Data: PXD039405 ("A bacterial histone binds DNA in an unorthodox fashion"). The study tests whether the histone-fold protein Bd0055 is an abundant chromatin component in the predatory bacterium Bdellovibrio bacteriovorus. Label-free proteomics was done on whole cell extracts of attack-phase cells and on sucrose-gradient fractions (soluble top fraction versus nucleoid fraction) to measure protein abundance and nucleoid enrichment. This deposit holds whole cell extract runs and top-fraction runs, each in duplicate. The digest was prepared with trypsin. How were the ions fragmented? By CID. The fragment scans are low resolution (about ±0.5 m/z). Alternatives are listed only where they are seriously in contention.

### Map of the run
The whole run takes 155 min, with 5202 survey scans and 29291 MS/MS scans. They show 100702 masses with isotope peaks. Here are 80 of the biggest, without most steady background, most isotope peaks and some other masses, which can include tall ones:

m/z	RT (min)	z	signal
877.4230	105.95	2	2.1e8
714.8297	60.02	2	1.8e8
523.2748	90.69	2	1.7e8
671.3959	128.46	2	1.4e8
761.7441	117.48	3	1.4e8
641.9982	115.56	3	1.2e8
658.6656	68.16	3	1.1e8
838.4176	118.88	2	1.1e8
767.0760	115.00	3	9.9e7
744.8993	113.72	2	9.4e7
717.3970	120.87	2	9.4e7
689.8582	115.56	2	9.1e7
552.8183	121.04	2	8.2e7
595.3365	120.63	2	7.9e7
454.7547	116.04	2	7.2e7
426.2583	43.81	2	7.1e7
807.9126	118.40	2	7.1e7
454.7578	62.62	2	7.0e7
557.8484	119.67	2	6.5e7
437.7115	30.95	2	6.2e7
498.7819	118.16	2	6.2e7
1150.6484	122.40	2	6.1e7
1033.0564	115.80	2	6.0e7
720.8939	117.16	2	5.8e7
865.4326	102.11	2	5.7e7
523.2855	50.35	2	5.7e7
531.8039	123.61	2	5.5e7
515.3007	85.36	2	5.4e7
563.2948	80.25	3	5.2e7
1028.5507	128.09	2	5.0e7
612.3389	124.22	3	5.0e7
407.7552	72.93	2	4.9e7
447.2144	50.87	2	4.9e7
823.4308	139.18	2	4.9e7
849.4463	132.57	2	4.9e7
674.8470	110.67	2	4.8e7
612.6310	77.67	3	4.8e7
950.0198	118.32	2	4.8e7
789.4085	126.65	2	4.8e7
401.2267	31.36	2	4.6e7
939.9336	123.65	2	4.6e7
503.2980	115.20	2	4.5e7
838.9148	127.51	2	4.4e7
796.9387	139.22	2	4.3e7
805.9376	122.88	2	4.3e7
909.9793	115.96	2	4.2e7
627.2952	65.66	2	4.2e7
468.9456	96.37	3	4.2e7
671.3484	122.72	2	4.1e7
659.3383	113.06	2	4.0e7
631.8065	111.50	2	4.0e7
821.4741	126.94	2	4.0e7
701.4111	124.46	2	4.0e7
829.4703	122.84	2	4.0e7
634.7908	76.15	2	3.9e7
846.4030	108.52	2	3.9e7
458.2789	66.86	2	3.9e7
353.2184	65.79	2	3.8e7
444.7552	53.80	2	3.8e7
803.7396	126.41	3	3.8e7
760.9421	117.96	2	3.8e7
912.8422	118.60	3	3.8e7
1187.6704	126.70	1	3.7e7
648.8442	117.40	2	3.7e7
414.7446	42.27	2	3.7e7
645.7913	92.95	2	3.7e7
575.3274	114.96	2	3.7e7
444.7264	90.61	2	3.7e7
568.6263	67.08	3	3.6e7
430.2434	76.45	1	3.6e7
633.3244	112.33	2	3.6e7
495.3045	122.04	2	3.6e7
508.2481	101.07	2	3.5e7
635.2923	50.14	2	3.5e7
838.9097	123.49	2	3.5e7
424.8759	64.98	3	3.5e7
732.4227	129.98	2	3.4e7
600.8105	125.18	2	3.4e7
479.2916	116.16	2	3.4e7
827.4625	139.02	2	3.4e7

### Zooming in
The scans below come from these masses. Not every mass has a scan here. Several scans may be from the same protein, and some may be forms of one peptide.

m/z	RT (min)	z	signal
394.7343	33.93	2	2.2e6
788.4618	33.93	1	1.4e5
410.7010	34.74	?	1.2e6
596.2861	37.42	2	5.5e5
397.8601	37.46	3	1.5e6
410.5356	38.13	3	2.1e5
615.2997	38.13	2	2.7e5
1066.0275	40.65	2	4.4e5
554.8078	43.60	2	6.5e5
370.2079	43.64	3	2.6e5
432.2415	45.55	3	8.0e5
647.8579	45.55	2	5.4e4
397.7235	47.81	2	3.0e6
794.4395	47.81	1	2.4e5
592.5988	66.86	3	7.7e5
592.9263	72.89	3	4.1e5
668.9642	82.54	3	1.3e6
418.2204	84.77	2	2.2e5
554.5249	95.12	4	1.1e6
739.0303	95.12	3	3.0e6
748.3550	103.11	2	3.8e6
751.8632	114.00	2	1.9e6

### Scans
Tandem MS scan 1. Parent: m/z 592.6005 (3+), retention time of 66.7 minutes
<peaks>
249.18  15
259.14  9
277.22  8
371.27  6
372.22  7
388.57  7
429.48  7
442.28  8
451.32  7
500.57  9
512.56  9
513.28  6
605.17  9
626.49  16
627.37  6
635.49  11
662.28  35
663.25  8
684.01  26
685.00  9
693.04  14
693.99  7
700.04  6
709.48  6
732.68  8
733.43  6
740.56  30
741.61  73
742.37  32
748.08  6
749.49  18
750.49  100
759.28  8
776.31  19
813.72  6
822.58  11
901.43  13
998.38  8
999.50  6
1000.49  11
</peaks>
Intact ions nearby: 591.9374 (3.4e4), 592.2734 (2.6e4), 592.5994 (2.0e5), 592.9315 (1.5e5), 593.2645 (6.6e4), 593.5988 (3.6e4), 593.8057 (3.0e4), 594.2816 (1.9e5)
First choice: YITGHTLDVNGGM[Oxidation]HMN
Posterior probability: 50%
Competing matches: YITGHTLDVNGGMHM[Oxidation]N (confidence 40%)
The doubt is over which residue is modified.
Peak assignments (best match): 750.49 [y14++]; 662.28 [y6]; 776.31 [y7]; 249.18 [a2]; 901.43 [b8]; 822.58 [b15++]; 1000.49 [b9]; 500.57 [y14+++ or b9++]; 259.14 [b2-H2O]; 605.17 [y5]; 277.22 [b2]; 759.28 [y7-NH3]; 663.25 [y6 13C]; 388.57 [y7++]; 451.32 [b8++]; 700.04 [y13++]

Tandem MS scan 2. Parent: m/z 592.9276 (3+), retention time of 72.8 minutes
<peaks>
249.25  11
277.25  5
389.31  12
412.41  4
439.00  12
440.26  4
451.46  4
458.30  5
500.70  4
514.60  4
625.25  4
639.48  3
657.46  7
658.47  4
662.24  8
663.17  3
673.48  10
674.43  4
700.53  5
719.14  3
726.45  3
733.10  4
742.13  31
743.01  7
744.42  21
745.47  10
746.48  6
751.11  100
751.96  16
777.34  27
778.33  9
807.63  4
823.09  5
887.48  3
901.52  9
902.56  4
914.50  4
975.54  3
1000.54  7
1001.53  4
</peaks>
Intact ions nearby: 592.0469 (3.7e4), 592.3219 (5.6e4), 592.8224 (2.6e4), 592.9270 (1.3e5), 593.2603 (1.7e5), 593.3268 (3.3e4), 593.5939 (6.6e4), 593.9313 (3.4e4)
First choice: YITGHTLDVN[Deamidated]GGM[Oxidation]HMN
Posterior probability: 50%
Competing matches: YITGHTLDVN[Deamidated]GGMHM[Oxidation]N (confidence 45%)
The doubt is over which residue is modified.
Peak assignments (best match): 751.11 [y14++]; 742.13 [y14-H2O++]; 777.34 [y7]; 439.00 [y8++]; 389.31 [y7++]; 249.25 [a2]; 673.48 [b6]; 901.52 [b8]; 778.33 [y7 13C]; 662.24 [y6]; 1000.54 [b9]; 277.25 [b2]; 823.09 [b15++]; 700.53 [y13++]; 902.56 [b8 13C]; 807.63 [y15++]; 451.46 [b8++]; 674.43 [b6 13C]; 1001.53 [b9 13C]; 663.17 [y6 13C]

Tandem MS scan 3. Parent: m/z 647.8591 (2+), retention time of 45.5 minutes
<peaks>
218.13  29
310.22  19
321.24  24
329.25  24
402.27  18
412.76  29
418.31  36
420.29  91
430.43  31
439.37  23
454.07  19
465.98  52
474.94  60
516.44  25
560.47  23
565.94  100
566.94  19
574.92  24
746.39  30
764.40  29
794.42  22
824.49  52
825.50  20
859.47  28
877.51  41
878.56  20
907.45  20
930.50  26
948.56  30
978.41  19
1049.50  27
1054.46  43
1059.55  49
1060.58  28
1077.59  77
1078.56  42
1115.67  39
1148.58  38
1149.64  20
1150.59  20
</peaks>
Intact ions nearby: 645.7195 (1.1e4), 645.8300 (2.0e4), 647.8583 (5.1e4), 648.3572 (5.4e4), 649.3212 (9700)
First choice: EIIDRHLAEAK
Posterior probability: 99%
Peak assignments: 1077.59 [b9]; 474.94 [b8++]; 824.49 [y7]; 1059.55 [b9-H2O]; 1078.56 [b9 13C]; 877.51 [b7]; 1148.58 [b10]; 418.31 [y4]; 746.39 [b6-H2O]; 948.56 [b8]; 218.13 [y2]; 764.40 [b6]; 412.76 [y7++]; 859.47 [b7-H2O]; 930.50 [b8-H2O]; 329.25 [y3-H2O]; 439.37 [b7++]; 878.56 [b7 13C]; 1149.64 [b10 13C]; 825.50 [y7 13C]

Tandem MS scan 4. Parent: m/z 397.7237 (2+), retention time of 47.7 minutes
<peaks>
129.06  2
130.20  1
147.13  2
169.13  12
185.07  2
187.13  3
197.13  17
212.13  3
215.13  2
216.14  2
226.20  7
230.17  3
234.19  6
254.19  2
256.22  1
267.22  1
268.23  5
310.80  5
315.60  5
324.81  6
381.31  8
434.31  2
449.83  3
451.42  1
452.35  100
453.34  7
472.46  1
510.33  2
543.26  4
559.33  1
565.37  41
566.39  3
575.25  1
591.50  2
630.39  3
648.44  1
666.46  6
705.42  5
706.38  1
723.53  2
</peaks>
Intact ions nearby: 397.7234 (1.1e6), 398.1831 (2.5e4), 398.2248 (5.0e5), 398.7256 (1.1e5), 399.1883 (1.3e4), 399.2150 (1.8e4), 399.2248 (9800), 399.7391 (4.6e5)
First choice: AGTIAFSK
Posterior probability: 99%
Peak assignments: 452.35 [y4]; 565.37 [y5]; 381.31 [y3]; 453.34 [y4 13C]; 666.46 [y6]; 234.19 [y2]; 705.42 [y7-H2O]; 543.26 [b6-H2O]; 630.39 [b7-H2O]; 212.13 [b3-H2O]; 566.39 [y5 13C]; 230.17 [b3]; 129.06 [b2]; 147.13 [y1]

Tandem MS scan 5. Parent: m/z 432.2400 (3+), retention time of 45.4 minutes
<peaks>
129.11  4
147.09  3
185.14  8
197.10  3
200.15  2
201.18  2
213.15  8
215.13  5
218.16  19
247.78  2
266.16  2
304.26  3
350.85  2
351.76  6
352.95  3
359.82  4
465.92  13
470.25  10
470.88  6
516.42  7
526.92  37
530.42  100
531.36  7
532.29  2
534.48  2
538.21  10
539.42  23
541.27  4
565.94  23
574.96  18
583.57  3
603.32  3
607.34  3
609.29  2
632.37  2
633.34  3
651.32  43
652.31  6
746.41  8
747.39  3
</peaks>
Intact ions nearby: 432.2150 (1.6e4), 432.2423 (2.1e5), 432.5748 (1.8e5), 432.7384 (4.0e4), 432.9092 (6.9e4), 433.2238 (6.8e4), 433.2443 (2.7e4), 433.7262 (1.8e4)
First choice: EIIDRHLAEAK
Posterior probability: 99%
Peak assignments: 530.42 [b9-H2O++]; 651.32 [y6-NH3]; 526.92 [y9++]; 539.42 [b9++]; 565.94 [b10-H2O++]; 218.16 [y2]; 574.96 [b10++]; 465.92 [b8-H2O++]; 470.25 [y8++]; 746.41 [b6-H2O]; 652.31 [y6-NH3 13C]; 215.13 [a2]; 129.11 [y1-H2O]; 147.09 [y1]; 583.57 [y10++]; 200.15 [y2-H2O]; 609.29 [b5-H2O]; 266.16 [y5++]

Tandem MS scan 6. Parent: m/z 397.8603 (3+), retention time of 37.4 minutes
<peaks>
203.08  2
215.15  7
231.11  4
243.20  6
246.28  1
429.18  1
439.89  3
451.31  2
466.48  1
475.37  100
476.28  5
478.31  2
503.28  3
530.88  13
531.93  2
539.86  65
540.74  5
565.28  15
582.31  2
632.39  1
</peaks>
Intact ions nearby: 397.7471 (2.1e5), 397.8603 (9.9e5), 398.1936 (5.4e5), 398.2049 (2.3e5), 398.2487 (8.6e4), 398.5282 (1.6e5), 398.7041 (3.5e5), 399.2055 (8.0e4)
First choice: IEADMEEARK
Posterior probability: 99%
Peak assignments: 475.37 [y8++]; 539.86 [y9++]; 530.88 [y9-H2O++]; 243.20 [b2]; 503.28 [y4]; 439.89 [y7++]; 632.39 [y5]

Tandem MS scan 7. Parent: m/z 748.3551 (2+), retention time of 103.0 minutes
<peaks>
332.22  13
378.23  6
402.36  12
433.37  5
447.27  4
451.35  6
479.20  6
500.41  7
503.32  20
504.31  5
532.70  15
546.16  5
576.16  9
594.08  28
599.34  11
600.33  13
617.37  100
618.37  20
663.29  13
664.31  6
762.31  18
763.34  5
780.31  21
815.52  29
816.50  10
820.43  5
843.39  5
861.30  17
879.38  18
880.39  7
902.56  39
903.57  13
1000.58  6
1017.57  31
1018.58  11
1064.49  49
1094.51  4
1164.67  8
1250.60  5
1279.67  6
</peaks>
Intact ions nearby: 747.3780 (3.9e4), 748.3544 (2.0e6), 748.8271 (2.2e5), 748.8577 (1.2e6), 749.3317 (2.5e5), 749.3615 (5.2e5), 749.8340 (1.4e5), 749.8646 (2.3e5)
First choice: SEDFDSVVNTNLR
Posterior probability: 99%
Peak assignments: 617.37 [y5]; 902.56 [y8]; 1017.57 [y9]; 815.52 [y7]; 594.08 [b5]; 780.31 [b7]; 503.32 [y4]; 618.37 [y5 13C]; 762.31 [b7-H2O]; 879.38 [b8]; 861.30 [b8-H2O]; 663.29 [b6-H2O]; 332.22 [b3]; 903.57 [y8 13C]; 600.33 [y5-NH3]; 402.36 [y3]; 1018.58 [y9 13C]; 599.34 [y5-H2O]; 816.50 [y7 13C]; 576.16 [b5-H2O]; 1164.67 [y10]; 500.41 [y9-H2O++]; 880.39 [b8 13C]; 1279.67 [y11]; 1000.58 [y9-NH3]; 664.31 [b6-H2O 13C]; 451.35 [a4]; 479.20 [b4]; 504.31 [y4 13C]; 1094.51 [b10]

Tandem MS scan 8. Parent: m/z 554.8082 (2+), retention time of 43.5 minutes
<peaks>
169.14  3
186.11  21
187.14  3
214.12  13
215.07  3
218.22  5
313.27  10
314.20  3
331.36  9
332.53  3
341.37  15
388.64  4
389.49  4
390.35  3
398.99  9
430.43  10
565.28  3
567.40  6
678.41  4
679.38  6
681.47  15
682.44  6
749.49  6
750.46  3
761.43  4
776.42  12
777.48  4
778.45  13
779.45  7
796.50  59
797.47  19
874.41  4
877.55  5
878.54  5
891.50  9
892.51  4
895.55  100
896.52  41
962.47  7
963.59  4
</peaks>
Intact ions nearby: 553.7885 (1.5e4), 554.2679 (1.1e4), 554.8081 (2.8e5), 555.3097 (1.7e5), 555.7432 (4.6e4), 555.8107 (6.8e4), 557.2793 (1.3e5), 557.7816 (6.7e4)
First choice: NVVDNHVLAK
Posterior probability: 99%
Peak assignments: 895.55 [y8]; 796.50 [y7]; 896.52 [y8 13C]; 186.11 [a2]; 797.47 [y7 13C]; 681.47 [y6]; 341.37 [y6++]; 778.45 [b7]; 214.12 [b2]; 430.43 [y4]; 313.27 [b3]; 891.50 [b8]; 331.36 [y3]; 398.99 [y7++]; 962.47 [b9]; 679.38 [b6]; 682.44 [y6 13C]; 567.40 [y5]; 218.22 [y2]; 878.54 [y8-NH3]; 877.55 [y8-H2O]; 963.59 [b9 13C]; 761.43 [b7-NH3]; 874.41 [b8-NH3]; 892.51 [b8 13C]

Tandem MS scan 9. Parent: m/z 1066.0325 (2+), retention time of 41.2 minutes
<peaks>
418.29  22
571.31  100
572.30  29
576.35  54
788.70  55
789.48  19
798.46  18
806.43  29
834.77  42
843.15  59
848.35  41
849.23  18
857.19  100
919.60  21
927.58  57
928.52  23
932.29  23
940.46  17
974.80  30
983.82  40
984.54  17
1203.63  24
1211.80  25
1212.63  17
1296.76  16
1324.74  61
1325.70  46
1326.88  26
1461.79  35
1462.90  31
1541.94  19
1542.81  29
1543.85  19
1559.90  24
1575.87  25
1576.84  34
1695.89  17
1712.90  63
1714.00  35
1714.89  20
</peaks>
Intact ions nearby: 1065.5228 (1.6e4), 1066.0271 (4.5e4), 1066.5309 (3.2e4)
First choice: unknown

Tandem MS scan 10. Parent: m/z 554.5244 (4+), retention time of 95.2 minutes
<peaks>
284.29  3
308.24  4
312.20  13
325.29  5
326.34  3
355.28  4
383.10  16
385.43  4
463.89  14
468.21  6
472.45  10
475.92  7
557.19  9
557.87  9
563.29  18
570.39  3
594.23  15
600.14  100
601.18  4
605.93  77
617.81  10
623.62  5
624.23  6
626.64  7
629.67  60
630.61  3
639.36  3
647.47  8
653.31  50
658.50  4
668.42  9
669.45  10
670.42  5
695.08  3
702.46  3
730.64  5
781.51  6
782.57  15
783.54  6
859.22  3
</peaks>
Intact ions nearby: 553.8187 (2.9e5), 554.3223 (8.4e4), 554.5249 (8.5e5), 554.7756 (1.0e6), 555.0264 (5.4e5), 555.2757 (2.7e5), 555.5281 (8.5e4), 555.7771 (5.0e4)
First choice: EEAAQQVAHSLTGEGHFYIK
Posterior probability: 99%
Peak assignments: 605.93 [y16+++]; 629.67 [y17+++]; 563.29 [y15+++]; 463.89 [y12+++]; 312.20 [b3-H2O]; 617.81 [y11-NH3++ or y11-H2O++]; 475.92 [y8++]; 730.64 [y13++]; 639.36 [b6-H2O]; 570.39 [y4]; 695.08 [y12++]

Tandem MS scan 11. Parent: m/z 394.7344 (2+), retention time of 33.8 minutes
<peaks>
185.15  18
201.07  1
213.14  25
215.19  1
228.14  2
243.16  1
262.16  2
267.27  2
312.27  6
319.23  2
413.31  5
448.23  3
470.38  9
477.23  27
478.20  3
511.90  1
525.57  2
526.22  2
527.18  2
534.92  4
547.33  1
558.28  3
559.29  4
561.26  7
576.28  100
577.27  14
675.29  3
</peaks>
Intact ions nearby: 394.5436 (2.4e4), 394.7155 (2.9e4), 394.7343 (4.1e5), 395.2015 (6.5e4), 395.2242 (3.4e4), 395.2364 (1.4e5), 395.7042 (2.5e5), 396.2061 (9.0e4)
First choice: IVVTGGSR
Posterior probability: 99%
Peak assignments: 576.28 [y6]; 477.23 [y5]; 213.14 [b2]; 185.15 [a2]; 577.27 [y6 13C]; 470.38 [b5]; 312.27 [b3]; 413.31 [b4]; 559.29 [y6-NH3]; 675.29 [y7]; 558.28 [y6-H2O]; 478.20 [y5 13C]; 262.16 [y2]; 319.23 [y3]

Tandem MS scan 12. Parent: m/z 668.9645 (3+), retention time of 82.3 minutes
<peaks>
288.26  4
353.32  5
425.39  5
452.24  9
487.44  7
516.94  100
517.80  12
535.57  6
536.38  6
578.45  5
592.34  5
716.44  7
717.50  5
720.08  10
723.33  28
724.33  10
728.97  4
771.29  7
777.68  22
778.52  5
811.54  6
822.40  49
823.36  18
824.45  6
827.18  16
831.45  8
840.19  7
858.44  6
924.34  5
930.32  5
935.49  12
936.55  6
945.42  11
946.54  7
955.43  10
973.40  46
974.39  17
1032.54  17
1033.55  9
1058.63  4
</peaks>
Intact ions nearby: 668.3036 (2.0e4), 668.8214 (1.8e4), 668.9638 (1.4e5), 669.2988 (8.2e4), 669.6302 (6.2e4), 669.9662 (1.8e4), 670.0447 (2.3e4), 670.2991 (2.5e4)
First choice: unassigned

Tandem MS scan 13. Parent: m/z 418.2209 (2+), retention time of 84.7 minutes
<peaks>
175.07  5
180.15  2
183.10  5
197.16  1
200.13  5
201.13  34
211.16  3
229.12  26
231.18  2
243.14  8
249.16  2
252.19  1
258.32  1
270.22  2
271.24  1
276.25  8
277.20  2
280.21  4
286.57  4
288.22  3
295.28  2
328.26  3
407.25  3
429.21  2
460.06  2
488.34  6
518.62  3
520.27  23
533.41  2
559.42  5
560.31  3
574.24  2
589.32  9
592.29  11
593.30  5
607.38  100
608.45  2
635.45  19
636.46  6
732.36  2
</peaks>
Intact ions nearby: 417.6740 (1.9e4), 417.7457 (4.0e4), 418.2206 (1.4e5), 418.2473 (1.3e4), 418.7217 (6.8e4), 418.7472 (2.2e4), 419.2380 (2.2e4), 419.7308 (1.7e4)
First choice: DLSLMTR
Posterior probability: 95%
Peak assignments: 607.38 [y5]; 201.13 [a2]; 229.12 [b2]; 520.27 [y4]; 589.32 [y5-H2O]; 276.25 [y2]; 175.07 [y1]; 560.31 [b5]; 288.22 [a3]; 211.16 [b2-H2O]; 407.25 [y3]; 429.21 [b4]; 608.45 [y5 13C]

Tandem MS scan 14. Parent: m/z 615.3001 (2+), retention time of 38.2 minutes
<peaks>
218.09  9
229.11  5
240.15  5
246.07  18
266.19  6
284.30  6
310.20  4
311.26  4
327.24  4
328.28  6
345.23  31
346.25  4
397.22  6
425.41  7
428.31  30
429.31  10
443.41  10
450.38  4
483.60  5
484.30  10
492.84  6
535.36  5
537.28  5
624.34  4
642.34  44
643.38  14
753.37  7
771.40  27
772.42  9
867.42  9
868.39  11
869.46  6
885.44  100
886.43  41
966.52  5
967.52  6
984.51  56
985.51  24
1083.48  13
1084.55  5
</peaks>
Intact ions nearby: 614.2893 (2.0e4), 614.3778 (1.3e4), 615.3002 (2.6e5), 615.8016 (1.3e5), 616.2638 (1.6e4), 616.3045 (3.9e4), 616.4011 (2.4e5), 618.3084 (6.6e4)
First choice: NMVNEGSTLHK
Posterior probability: 99%
Peak assignments: 885.44 [y8]; 984.51 [y9]; 642.34 [y6]; 886.43 [y8 13C]; 345.23 [b3]; 771.40 [y7]; 985.51 [y9 13C]; 246.07 [b2]; 643.38 [y6 13C]; 1083.48 [b10]; 868.39 [y8-NH3]; 443.41 [y8++]; 867.42 [y8-H2O]; 218.09 [a2]; 772.42 [y7 13C]; 753.37 [y7-H2O]; 492.84 [y9++]; 967.52 [y9-NH3]; 869.46 [y8-NH3 13C]; 266.19 [y2-H2O]; 397.22 [y3]; 1084.55 [b10 13C]; 966.52 [y9-H2O]; 229.11 [b2-NH3]; 327.24 [b3-H2O]; 624.34 [y6-H2O]

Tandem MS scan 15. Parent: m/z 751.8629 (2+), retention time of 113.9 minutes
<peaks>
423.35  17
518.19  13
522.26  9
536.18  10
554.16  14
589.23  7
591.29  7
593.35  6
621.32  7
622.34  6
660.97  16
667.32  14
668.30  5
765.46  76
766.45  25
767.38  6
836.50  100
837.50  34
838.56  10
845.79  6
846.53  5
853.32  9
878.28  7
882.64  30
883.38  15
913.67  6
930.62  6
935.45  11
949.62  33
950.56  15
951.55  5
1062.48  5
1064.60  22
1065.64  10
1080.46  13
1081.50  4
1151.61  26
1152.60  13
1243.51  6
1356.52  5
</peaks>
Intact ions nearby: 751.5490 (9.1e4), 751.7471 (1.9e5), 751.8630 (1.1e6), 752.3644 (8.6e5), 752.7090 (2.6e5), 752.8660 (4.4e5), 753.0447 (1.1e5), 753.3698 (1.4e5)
First choice: unassigned

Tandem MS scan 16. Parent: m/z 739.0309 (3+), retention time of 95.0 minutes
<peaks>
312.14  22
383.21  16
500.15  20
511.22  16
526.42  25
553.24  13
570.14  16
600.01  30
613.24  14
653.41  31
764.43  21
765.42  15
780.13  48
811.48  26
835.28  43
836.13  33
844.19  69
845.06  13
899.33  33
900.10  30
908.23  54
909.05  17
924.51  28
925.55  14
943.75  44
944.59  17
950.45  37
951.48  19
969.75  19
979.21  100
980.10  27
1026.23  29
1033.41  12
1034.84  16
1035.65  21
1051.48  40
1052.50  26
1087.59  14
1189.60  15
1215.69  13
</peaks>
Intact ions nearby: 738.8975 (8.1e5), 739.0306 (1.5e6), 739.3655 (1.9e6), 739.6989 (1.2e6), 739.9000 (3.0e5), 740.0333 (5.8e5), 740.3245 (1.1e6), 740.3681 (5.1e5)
First choice: EEAAQQVAHSLTGEGHFYIK
Posterior probability: 99%
Peak assignments: 979.21 [y18++]; 844.19 [y15++]; 908.23 [y16++]; 780.13 [y14++]; 943.75 [y17++]; 1051.48 [y9 or b10]; 950.45 [y8]; 1026.23 [b19-H2O++]; 526.42 [b10++ or y9++]; 312.14 [b3-H2O]; 764.43 [y6]; 951.48 [y8 13C]; 570.14 [y4]; 511.22 [b5-H2O]; 1034.84 [b19++ or y19-H2O++]; 553.24 [y4-NH3]; 1033.41 [y9-H2O or b10-H2O]

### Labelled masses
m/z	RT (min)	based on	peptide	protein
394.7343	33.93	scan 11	IVVTGGSR	3-oxoacyl-[acyl-carrier-protein] reductase (A0A1Z3N8A1)
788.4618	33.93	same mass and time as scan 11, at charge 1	IVVTGGSR	3-oxoacyl-[acyl-carrier-protein] reductase (A0A1Z3N8A1)
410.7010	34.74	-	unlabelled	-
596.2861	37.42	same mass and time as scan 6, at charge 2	IEADMEEARK	Disulfide interchange protein (Q6MPQ8)
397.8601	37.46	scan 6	IEADMEEARK	Disulfide interchange protein (Q6MPQ8)
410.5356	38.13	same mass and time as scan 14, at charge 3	NMVNEGSTLHK	General secretion pathway protein F (Q6MMN1)
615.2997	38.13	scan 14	NMVNEGSTLHK	General secretion pathway protein F (Q6MMN1)
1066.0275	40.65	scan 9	unlabelled	-
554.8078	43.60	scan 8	NVVDNHVLAK	General secretion pathway protein F (Q6MMN1)
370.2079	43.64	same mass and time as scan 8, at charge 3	NVVDNHVLAK	General secretion pathway protein F (Q6MMN1)
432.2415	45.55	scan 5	EIIDRHLAEAK	Disulfide interchange protein (Q6MPQ8)
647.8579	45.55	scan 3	EIIDRHLAEAK	Disulfide interchange protein (Q6MPQ8)
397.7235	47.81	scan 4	AGTIAFSK	3-oxoacyl-[acyl-carrier-protein] reductase (A0A1Z3N8A1)
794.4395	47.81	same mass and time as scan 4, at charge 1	AGTIAFSK	3-oxoacyl-[acyl-carrier-protein] reductase (A0A1Z3N8A1)
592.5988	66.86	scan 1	YITGHTLDVNGGM[Oxidation]HMN (site uncertain)	3-oxoacyl-[acyl-carrier-protein] reductase (A0A1Z3N8A1)
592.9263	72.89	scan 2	YITGHTLDVN[Deamidated]GGM[Oxidation]HMN (site uncertain)	3-oxoacyl-[acyl-carrier-protein] reductase (A0A1Z3N8A1)
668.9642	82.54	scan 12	unlabelled	-
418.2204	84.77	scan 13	DLSLMTR	General secretion pathway protein F (Q6MMN1)
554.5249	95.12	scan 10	EEAAQQVAHSLTGEGHFYIK	3-oxoacyl-[acyl-carrier-protein] reductase (A0A1Z3N8A1)
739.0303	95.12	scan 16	EEAAQQVAHSLTGEGHFYIK	3-oxoacyl-[acyl-carrier-protein] reductase (A0A1Z3N8A1)
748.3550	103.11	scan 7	SEDFDSVVNTNLR	3-oxoacyl-[acyl-carrier-protein] reductase (A0A1Z3N8A1)
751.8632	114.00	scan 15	unlabelled	-

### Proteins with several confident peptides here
- Scans 1, 2, 4, 7, 10, 11 and 16: 5 peptides of 3-oxoacyl-[acyl-carrier-protein] reductase (B9G79_09045, A0A1Z3N8A1). These scans cover residues 11-18, 43-62, 105-117, 161-168 and 234-249 of its 249 residues.
- Scans 3, 5 and 6: 2 peptides of Disulfide interchange protein (Bd0789, Q6MPQ8). These scans cover residues 214-223 and 250-260 of its 260 residues.
- Scans 8, 13 and 14: 3 peptides of General secretion pathway protein F (Bd1595, Q6MMN1). These scans cover residues 66-72, 109-119 and 297-306 of its 405 residues.